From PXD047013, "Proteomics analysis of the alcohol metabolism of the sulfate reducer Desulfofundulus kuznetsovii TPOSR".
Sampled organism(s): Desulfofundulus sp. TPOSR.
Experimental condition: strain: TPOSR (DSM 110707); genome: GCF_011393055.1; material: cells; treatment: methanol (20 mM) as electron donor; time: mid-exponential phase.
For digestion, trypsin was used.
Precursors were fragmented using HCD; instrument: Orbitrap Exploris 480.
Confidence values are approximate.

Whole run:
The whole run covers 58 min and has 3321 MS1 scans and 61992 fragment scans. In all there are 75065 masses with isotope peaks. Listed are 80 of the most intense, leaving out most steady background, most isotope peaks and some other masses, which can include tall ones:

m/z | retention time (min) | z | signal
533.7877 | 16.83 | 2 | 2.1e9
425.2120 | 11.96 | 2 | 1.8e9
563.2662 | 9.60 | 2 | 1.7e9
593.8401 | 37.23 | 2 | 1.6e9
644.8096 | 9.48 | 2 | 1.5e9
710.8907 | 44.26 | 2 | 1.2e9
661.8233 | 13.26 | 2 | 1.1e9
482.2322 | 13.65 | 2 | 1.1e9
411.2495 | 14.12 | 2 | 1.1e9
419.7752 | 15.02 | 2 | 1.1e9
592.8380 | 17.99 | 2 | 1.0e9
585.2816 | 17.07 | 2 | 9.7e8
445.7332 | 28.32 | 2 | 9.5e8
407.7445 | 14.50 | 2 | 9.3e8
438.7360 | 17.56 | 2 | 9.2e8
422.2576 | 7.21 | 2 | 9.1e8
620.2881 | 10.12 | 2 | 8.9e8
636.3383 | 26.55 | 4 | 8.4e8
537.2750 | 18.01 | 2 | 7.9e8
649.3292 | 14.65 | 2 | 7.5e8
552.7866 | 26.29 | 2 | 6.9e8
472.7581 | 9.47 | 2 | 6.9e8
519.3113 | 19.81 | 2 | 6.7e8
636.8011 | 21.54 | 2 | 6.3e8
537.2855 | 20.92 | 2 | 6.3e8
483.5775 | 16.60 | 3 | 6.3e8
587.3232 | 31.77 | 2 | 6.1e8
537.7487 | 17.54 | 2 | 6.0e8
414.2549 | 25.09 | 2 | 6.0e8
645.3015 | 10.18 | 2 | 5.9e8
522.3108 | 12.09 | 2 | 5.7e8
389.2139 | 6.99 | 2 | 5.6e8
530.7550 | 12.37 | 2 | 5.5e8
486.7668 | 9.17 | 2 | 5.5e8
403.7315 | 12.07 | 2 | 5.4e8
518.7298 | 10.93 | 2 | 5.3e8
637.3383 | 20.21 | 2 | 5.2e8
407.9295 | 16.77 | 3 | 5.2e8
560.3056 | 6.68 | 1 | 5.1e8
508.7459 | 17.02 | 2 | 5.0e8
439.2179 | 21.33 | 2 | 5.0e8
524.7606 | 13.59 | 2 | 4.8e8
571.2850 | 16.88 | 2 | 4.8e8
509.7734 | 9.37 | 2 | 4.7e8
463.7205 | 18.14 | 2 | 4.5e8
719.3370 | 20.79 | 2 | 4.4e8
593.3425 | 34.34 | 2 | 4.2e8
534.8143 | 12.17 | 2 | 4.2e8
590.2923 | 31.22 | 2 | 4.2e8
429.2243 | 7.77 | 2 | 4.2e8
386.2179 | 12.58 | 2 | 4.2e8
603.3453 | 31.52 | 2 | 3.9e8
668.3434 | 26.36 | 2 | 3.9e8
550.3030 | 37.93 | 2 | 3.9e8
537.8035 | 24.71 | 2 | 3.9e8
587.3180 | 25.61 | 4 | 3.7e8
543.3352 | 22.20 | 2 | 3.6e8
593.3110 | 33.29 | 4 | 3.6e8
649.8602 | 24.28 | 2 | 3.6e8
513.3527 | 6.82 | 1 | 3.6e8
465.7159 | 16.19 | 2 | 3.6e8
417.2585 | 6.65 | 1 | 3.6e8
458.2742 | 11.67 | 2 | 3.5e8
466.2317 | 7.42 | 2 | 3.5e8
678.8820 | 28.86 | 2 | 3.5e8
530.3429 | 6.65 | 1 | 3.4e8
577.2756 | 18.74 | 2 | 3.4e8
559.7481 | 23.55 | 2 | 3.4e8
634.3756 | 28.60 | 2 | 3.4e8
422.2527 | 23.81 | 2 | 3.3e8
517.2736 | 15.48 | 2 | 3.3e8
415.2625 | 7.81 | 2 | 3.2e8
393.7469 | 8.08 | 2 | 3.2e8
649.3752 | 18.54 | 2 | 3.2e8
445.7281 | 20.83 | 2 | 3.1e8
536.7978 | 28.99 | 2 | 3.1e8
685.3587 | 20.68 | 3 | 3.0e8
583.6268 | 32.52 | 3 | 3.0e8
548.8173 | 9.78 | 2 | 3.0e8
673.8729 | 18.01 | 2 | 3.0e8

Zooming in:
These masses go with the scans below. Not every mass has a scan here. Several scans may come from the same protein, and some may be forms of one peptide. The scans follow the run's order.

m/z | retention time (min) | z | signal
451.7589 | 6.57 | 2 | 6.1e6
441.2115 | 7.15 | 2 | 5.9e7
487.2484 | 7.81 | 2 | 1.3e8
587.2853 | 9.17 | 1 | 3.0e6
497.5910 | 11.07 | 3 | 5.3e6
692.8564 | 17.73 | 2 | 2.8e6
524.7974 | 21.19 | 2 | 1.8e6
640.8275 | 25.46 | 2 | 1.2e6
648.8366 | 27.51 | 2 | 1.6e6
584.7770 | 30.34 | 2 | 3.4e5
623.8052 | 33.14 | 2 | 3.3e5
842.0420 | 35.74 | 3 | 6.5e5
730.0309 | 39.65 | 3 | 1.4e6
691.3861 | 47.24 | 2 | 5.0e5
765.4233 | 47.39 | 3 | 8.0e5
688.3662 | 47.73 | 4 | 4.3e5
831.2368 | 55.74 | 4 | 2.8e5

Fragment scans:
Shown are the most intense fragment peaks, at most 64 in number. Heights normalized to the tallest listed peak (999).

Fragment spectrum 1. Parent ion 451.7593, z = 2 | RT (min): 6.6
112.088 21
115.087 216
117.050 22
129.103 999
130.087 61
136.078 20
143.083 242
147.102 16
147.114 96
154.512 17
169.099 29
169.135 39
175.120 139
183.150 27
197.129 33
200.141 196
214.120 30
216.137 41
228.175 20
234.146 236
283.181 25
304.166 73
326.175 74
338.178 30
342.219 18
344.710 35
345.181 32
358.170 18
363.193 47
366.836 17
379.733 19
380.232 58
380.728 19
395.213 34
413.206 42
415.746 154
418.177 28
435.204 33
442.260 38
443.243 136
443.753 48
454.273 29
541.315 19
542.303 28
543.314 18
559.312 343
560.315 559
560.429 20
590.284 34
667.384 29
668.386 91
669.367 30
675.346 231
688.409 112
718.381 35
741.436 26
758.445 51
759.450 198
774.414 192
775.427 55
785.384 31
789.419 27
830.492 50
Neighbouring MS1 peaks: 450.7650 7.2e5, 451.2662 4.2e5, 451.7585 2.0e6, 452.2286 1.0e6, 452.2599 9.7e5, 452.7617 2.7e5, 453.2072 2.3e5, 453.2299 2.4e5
Plausible peptides: {"KVNKEER": "85%", "none of these": "15%"}
Identified fragments:
immonium R-NH3	112.088
y1	175.120
b2	228.175
y2	304.166
y5 2+	338.178
b3	342.219
prec-NH3 2+	443.243
y5	675.346
y6	774.414

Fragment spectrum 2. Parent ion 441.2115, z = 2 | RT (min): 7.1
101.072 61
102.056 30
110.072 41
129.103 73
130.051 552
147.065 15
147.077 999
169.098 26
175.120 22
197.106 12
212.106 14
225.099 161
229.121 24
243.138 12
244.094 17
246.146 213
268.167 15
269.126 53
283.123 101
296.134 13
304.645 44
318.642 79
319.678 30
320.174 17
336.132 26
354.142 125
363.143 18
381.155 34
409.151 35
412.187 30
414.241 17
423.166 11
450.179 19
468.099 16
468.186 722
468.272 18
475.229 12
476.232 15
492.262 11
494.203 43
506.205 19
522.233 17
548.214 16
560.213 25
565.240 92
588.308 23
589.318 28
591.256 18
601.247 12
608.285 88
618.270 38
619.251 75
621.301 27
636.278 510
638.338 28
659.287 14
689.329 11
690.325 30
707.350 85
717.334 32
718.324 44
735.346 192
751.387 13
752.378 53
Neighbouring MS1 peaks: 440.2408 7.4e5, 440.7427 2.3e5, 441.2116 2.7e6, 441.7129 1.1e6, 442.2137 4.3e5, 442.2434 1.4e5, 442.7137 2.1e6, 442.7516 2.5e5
Plausible peptides: {"SHENPAVQ": "99%"}
Identified fragments:
immonium Q	101.072
immonium E	102.056
immonium H	110.072
y1-NH3	130.051
y1	147.077
int(PA)	169.098
a2	197.106
int(NP)	212.106
b2	225.099
y2-NH3	229.121
int(EN)	244.094
y2	246.146
int(PAV)	268.167
b5 2+	283.123
b6 2+	318.642
b3-H2O	336.132
b3	354.142
int(HEN-H2O)	363.143
int(HEN)	381.155
int(ENPA)	412.187
y4	414.241
b4-H2O	450.179
b4	468.186
b5-NH3	548.214
b5	565.240
a6	608.285
b6-H2O	618.270
b6-NH3	619.251
b6	636.278
a7	707.350
b7-H2O	717.334
b7-NH3	718.324
b7	735.346

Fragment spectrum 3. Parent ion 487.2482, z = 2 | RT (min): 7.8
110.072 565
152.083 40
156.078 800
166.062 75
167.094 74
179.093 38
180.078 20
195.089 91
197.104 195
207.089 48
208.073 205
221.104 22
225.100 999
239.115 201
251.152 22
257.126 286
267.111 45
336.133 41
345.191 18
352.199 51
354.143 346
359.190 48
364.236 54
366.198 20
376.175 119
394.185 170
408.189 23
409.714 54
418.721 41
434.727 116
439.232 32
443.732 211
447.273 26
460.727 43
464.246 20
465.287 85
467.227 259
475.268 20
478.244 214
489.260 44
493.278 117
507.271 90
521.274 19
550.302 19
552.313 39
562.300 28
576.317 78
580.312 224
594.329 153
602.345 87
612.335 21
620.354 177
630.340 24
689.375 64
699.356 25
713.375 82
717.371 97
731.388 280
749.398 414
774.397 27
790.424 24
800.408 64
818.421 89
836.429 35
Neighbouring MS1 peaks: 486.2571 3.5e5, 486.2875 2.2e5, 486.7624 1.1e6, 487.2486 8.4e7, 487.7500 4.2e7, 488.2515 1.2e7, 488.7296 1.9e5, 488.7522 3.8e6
Plausible peptides: {"SHELLHTH": "99%"}
Identified fragments:
immonium H	110.072
y1	156.078
a2	197.104
b2-H2O	207.089
b2	225.100
y2-H2O	239.115
int(LH)	251.152
y2	257.126
int(HE)	267.111
b3-H2O	336.133
int(LHT)	352.199
b3	354.143
b6 2+	359.190
int(LLH)	364.236
y6-H2O 2+	366.198
y3-H2O	376.175
y3	394.185
b7 2+	409.714
y7-H2O 2+	434.727
a4	439.232
y7 2+	443.732
int(LLHT)	465.287
b4	467.227
prec-H2O 2+	478.244
y4-H2O	489.260
int(HELL)	493.278
y4	507.271
a5	552.313
b5-H2O	562.300
b5	580.312
y5-H2O	602.345
y5	620.354
a6	689.375
b6-H2O	699.356
b6	717.371
y6-H2O	731.388
y6	749.398
a7	790.424
b7-H2O	800.408
b7	818.421

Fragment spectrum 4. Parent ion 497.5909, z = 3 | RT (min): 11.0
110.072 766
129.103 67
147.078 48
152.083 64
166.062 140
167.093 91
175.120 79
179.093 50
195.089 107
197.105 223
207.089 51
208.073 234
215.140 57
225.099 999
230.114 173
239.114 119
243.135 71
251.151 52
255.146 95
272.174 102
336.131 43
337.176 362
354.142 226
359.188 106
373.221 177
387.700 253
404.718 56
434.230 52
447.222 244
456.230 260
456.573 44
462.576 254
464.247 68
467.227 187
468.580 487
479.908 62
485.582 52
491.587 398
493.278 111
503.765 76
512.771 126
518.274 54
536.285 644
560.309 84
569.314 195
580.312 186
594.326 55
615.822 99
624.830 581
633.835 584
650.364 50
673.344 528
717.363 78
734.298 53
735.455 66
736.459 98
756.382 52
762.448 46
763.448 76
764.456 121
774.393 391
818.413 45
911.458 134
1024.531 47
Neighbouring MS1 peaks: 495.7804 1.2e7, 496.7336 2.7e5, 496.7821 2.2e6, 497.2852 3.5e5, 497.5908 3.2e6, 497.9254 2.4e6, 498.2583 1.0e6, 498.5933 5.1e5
Relative to scan 3, this peptide measures about 517.27 Da heavier. The peaks in common include that scan's b2, b3, b4, b5, b6 2+ and b7. Moved by the same mass: that scan's y1 to 673.344 (y5 here), y2 to 774.393 (y6 here), y3 to 911.458 (y7 here), y4 to 1024.531 (y8 here).
Plausible peptides: {"SHELLHTHYTPR": "99%"}
Identified fragments:
immonium H	110.072
y1	175.120
a2	197.105
b2-H2O	207.089
int(EL-CO)	215.140
b2	225.099
int(HT)	239.114
int(EL)	243.135
int(LH)	251.151
y2-NH3	255.146
y2	272.174
b3-H2O	336.131
y5 2+	337.176
b3	354.142
b6 2+	359.188
y3	373.221
y6 2+	387.700
y7-H2O 2+	447.222
y7 2+	456.230
b4	467.227
y11 3+	468.580
prec-H2O 3+	491.587
int(HELL)	493.278
y8-H2O 2+	503.765
y8 2+	512.771
y4-H2O	518.274
y4	536.285
y9-H2O 2+	560.309
y9 2+	569.314
b5	580.312
y10-H2O 2+	624.830
y10 2+	633.835
y5	673.344
y6-H2O	756.382
y6	774.393
b7	818.413
y7	911.458
y8	1024.531

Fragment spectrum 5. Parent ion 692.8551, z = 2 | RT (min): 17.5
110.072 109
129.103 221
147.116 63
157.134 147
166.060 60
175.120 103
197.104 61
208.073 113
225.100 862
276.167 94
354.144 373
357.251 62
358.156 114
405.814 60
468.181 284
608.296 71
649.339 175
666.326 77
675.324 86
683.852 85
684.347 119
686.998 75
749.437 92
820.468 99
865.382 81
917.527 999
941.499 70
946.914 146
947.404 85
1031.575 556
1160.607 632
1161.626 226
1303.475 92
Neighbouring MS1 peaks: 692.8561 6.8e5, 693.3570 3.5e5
Compared with scan 2, this peptide measures about 503.29 Da heavier. Recurring here: that scan's b2, b3 and b4. Moved by the same mass: scan 2's y2 to 749.437 (y6 here), y4 to 917.527 (y8 here).
Plausible peptides: {"SHENPAVQALYR": "99%"}
Identified fragments:
immonium H	110.072
y1	175.120
a2	197.104
b2	225.100
b3	354.144
b4	468.181
y11 2+	649.339
prec-H2O 2+	683.852
prec-NH3 2+	684.347
y6	749.437
y7	820.468
y8	917.527
y9	1031.575
y10	1160.607

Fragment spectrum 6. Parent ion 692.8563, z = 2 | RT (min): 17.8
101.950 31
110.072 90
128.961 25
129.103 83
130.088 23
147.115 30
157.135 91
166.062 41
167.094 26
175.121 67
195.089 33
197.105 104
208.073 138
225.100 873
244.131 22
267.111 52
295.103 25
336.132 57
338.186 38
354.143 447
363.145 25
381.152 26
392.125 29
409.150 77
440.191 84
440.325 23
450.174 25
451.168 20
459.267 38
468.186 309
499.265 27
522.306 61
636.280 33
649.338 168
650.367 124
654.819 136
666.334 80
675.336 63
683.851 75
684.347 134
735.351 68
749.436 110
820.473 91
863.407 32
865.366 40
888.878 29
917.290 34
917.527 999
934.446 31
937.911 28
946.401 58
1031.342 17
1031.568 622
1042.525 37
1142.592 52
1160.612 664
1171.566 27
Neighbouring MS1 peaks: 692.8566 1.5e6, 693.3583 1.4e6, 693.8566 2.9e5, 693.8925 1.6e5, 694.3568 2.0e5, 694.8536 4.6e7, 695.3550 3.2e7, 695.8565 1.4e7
Same precursor as scan 5 and at about the same time. Recurring here: that scan's b4, y1, y6, y7, y8, y9, y10 and y11 2+.
Plausible peptides: {"SHENPAVQALYR": "99%"}
Identified fragments:
immonium H	110.072
y1	175.121
a2	197.105
b2	225.100
int(HE)	267.111
b3-H2O	336.132
y2	338.186
b3	354.143
int(HEN-H2O)	363.145
int(HEN)	381.152
a4	440.191
b4-H2O	450.174
y8 2+	459.267
b4	468.186
y4	522.306
b6	636.280
y11 2+	649.338
y5	650.367
prec-H2O 2+	683.851
prec-NH3 2+	684.347
b7	735.351
y6	749.436
y7	820.473
b8	863.407
y8	917.527
b9	934.446
y9	1031.568
y10-H2O	1142.592
y10	1160.612

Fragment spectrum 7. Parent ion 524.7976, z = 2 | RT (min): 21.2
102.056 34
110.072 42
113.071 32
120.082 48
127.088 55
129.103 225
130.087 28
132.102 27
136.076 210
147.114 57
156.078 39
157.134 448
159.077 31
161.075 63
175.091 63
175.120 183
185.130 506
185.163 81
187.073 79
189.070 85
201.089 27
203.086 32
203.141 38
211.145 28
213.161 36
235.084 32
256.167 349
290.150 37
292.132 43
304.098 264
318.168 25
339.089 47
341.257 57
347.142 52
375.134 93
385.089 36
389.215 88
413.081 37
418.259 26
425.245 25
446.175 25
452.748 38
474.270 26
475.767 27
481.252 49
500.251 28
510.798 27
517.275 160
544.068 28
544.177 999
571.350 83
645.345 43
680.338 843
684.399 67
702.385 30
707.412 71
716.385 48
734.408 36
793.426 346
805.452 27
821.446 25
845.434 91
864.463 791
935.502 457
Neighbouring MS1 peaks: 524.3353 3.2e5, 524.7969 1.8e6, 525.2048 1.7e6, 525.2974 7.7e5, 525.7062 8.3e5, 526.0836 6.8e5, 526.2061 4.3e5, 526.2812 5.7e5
Plausible peptides: {"IAAIYQVDR": "99%"}
Identified fragments:
immonium Y	136.076
a2	157.134
y1	175.120
b2	185.130
b3	256.167
y2	290.150
int(YQ)	292.132
y3	389.215
y4-NH3	500.251
y4	517.275
y5	680.338
y6	793.426
y7	864.463
y8	935.502

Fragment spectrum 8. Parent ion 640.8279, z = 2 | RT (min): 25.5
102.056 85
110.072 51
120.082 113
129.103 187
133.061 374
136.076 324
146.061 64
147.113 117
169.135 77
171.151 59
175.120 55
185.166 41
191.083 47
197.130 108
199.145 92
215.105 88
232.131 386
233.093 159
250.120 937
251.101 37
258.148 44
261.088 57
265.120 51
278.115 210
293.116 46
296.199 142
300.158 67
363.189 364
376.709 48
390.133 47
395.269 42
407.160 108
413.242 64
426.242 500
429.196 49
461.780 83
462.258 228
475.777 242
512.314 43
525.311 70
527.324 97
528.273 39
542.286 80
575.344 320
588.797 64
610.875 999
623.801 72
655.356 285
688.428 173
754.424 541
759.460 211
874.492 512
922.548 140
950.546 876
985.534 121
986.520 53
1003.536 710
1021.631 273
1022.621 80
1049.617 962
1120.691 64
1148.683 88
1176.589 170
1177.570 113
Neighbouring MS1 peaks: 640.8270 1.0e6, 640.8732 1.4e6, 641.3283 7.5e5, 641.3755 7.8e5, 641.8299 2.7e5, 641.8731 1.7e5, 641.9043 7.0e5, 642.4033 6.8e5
Plausible peptides: {"NYEDAILVSEK": "99%"}
Identified fragments:
immonium E	102.056
y1-H2O	129.103
immonium Y	136.076
y1	147.113
a2	250.120
y2-H2O	258.148
b2-NH3	261.088
b2	278.115
int(DAI)	300.158
y3	363.189
b3-NH3	390.133
b3	407.160
int(DAIL)	413.242
y4	462.258
y5	575.344
y6	688.428
y7	759.460
y8	874.492
y9-H2O	985.534
y9	1003.536

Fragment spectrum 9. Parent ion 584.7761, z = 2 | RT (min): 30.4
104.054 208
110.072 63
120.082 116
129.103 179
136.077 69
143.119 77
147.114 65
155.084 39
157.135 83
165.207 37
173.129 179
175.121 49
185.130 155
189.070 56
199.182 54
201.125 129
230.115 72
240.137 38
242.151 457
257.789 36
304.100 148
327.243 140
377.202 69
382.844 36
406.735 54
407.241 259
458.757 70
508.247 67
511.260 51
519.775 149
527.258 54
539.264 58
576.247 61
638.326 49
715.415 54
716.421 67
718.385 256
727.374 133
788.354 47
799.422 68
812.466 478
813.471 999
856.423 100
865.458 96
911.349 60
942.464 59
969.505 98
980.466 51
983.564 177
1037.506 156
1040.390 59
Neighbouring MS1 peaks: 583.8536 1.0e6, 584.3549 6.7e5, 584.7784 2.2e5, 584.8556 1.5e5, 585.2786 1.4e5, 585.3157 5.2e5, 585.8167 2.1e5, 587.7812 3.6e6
Plausible peptides: {"MGDFPLMTEK": "99%"}
Identified fragments:
immonium M	104.054
immonium F	120.082
y1-H2O	129.103
y1	147.114
b2	189.070
b3	304.100
y3	377.202
y4	508.247
y6	718.385
y7	865.458
y8	980.466
y9	1037.506

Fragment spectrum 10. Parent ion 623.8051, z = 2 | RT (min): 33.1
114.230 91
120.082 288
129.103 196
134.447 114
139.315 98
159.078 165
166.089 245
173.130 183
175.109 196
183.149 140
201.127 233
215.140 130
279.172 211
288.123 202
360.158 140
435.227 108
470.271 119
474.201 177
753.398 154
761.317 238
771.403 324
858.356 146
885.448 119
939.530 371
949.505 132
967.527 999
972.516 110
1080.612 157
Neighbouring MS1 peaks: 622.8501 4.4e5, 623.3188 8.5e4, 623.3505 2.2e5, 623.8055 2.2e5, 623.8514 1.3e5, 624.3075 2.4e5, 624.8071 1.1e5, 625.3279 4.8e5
Plausible peptides: {"TGEPFDNPITVG": "90%"}
Identified fragments:
immonium F	120.082
b2	159.078
y2	175.109
b3	288.123
int(PFD)	360.158
int(PFDN)	474.201
b7	761.317

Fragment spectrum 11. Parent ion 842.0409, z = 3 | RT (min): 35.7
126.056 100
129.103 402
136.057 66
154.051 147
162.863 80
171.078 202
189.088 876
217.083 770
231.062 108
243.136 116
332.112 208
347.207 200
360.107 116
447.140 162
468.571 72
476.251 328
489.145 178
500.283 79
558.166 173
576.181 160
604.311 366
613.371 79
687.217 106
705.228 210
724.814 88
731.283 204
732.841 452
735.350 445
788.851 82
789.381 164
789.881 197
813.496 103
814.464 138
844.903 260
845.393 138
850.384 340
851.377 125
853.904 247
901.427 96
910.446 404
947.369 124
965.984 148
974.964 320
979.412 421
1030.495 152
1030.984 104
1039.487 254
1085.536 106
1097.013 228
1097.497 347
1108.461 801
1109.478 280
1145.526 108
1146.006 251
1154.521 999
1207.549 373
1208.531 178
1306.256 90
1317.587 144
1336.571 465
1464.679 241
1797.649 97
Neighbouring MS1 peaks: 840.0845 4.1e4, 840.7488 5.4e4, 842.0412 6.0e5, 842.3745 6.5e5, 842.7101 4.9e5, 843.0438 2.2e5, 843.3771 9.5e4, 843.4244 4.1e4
Plausible peptides: {"SEDDEEIEIKEVEEDMQETAR": "99%"}
Identified fragments:
a2	189.088
b2	217.083
int(DD)	231.062
int(EI)	243.136
b3	332.112
y3	347.207
int(EDD)	360.107
b4	447.140
y4	476.251
b5-H2O	558.166
b5	576.181
y5	604.311
b6-H2O	687.217
b6	705.228
y12 2+	732.841
y6	735.350
y13 2+	789.381
y13 2+ M+1	789.881
y14-H2O 2+	844.903
y14-NH3 2+	845.393
y7	850.384
y14 2+	853.904
y15 2+	910.446
b8	947.369
y16 2+	974.964
y8	979.412
y17-H2O 2+	1030.495
y17-NH3 2+	1030.984
y17 2+	1039.487
y18 2+	1097.013
y9	1108.461
y19-H2O 2+	1145.526
y19-NH3 2+	1146.006
y19 2+	1154.521
y10	1207.549
b11	1317.587
y11	1336.571
y12	1464.679

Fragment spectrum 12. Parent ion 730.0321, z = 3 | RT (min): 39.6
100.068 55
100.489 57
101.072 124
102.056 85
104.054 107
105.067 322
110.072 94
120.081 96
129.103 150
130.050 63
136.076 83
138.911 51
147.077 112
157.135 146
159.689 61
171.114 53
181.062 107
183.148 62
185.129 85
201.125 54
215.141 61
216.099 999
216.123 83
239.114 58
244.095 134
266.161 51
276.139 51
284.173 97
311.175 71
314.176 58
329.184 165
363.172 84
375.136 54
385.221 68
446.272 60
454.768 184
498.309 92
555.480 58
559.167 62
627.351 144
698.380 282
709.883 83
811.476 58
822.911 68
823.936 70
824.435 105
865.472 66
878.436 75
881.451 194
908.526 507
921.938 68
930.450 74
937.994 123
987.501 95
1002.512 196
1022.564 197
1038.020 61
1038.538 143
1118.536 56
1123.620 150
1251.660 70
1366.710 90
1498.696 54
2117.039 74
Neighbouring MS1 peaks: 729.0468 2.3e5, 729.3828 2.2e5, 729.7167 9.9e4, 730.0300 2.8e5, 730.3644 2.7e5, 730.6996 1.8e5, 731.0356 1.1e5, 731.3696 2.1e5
Plausible peptides: {"SQLSQFMDQTNPLAELTHK": "99%"}
Identified fragments:
immonium Q	101.072
immonium E	102.056
immonium M	104.054
immonium H	110.072
immonium F	120.081
y1-H2O	129.103
int(LA-CO)	157.135
int(LA)	185.129
int(LS)	201.125
int(LT)	215.141
b2	216.099
int(TH)	239.114
int(DQ)	244.095
y2-H2O	266.161
y2	284.173
b3-H2O	311.175
y5 2+	314.176
b3	329.184
int(MDQ)	375.136
y3	385.221
y8 2+	454.768
y4	498.309
y5	627.351
y6	698.380
y7	811.476
y14 2+	822.911
y15-NH3 2+	878.436
y8	908.526
y16-NH3 2+	921.938
y16 2+	930.450
y9	1022.564
y10	1123.620
y11	1251.660
y12	1366.710

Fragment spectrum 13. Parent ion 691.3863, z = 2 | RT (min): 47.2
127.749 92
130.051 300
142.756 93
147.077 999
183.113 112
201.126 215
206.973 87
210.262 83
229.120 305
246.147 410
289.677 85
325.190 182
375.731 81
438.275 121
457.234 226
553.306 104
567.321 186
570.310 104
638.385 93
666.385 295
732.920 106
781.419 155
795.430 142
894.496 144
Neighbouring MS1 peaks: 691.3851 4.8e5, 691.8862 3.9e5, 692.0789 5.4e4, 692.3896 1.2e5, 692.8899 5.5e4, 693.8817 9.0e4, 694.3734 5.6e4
Plausible peptides: {"EVLDLPNLIEVQ": "99%"}
Identified fragments:
y1-NH3	130.051
y1	147.077
a2	201.126
b2	229.120
y2	246.147
int(LPN)	325.190
int(LPNL)	438.275
b4	457.234
int(PNLIE)	567.321
int(PNLIEV)	666.385
b7	781.419
y7-NH3	795.430
b8	894.496

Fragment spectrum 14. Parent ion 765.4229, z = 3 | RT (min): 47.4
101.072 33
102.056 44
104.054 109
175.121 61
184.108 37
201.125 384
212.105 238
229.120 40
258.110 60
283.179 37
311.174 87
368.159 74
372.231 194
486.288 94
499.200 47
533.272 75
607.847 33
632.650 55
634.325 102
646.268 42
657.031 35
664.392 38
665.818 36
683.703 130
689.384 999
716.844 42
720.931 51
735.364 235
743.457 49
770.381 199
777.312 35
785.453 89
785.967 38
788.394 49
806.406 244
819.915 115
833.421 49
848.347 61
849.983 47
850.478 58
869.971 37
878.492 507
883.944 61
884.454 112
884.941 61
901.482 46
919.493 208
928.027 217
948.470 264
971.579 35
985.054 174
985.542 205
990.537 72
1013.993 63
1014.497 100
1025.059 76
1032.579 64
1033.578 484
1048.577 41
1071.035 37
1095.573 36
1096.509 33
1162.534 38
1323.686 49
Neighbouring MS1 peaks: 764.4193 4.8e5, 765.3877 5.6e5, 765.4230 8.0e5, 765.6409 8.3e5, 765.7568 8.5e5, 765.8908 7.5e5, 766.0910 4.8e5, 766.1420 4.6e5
Plausible peptides: {"DIPNVGEEILKDLDERGIIR": "99%"}
Identified fragments:
immonium E	102.056
y1	175.121
a2	201.125
b2	229.120
int(PNV)	311.174
y6 2+	372.231
y8 2+	486.288
y10 2+	607.847
y17 3+	657.031
y11 2+	664.392
y18 3+	689.384
y12 2+	720.931
y6	743.457
y13 2+	785.453
y14 2+	849.983
y14 2+ M+1	850.478
y15-NH3 2+	869.971
y15 2+	878.492
y16-NH3 2+	919.493
y16 2+	928.027
y8	971.579
y17 2+	985.054
y18-NH3 2+	1025.059
y18 2+	1033.578
b12	1323.686

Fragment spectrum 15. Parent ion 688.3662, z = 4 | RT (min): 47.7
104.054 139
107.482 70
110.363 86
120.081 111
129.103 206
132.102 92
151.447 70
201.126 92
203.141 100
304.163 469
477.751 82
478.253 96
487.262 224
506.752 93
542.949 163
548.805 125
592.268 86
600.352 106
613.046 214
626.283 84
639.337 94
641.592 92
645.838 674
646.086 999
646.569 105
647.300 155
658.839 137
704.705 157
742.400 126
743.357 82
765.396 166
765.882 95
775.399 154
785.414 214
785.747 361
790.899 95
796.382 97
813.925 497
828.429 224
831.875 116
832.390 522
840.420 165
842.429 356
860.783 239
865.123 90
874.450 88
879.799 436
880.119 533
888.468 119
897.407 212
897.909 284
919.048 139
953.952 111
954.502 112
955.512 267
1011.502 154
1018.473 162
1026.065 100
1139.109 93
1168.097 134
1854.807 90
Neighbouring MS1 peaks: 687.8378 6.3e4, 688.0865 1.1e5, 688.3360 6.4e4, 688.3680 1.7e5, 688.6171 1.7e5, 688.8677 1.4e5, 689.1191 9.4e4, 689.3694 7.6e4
Plausible peptides: {"LGPEEITRDIPNVGEEILKDLDER": "99%"}
Identified fragments:
y2	304.163
y14 3+	542.949
int(PNVGEE)	626.283
b6	639.337
y22 4+	645.838
y22 4+ M+1	646.086
y5	647.300
y11 2+	658.839
y18 3+	704.705
y19 3+	742.400
y13 2+	765.396
y6	775.399
y20 3+	785.414
y20 3+ M+1	785.747
y14 2+	813.925
y21 3+	828.429
y22 3+	860.783
y23 3+	879.799
b9	1011.502

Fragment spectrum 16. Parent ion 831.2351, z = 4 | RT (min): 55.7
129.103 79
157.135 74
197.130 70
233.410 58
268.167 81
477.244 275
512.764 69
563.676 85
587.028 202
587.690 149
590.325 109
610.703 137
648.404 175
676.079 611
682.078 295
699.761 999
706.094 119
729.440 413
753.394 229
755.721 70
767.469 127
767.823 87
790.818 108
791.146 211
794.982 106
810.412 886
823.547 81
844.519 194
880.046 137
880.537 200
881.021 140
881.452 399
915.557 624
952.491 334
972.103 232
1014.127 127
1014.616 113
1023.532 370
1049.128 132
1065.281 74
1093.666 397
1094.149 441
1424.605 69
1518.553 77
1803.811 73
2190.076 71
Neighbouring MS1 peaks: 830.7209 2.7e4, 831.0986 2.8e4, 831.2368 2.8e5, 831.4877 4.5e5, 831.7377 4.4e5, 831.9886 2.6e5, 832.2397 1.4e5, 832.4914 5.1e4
Plausible peptides: unassigned

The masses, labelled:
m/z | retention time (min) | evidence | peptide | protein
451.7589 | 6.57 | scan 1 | KVNKEER | rpoB
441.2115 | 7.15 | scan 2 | SHENPAVQ | NAD(P)-dependent iron-only hydrogenase catalytic subunit (A0A1M6EME0)
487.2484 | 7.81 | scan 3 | SHELLHTH | NAD(P)-dependent iron-only hydrogenase catalytic subunit (A0A1M6EME0)
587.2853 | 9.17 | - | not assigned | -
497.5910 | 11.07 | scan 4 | SHELLHTHYTPR | NAD(P)-dependent iron-only hydrogenase catalytic subunit (A0A1M6EME0)
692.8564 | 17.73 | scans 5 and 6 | SHENPAVQALYR | NAD(P)-dependent iron-only hydrogenase catalytic subunit (A0A1M6EME0)
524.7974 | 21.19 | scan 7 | IAAIYQVDR | NAD(P)-dependent iron-only hydrogenase catalytic subunit (A0A1M6EME0)
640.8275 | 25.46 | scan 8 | NYEDAILVSEK | rpoB
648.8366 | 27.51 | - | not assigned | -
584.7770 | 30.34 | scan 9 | MGDFPLMTEK | rpoB
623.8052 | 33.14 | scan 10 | TGEPFDNPITVG | rpoB
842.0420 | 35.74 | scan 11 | SEDDEEIEIKEVEEDMQETAR | rpoB
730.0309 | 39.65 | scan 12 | SQLSQFMDQTNPLAELTHK | rpoB
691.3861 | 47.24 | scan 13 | EVLDLPNLIEVQ | rpoB
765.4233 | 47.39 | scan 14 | DIPNVGEEILKDLDERGIIR | rpoB
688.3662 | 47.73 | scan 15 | LGPEEITRDIPNVGEEILKDLDER | rpoB
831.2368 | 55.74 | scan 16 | not assigned | -

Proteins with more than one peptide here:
- Scans 1, 8, 9, 10, 11, 12, 13, 14 and 15: 9 peptides of DNA-directed RNA polymerase subunit beta (rpoB, A0A1M6LZP6, Desulfofundulus thermosubterraneus). These scans cover residues 19-30, 110-119, 401-419, 485-491, 698-708, 732-759, 950-961 and 1074-1094 of its 1151 residues.
- Scans 2, 3, 4, 5, 6 and 7: 5 peptides of NAD(P)-dependent iron-only hydrogenase catalytic subunit (SAMN02745219_01250, A0A1M6EME0, Desulfofundulus thermosubterraneus). These scans cover residues 523-531, 538-549 and 560-571 of its 574 residues.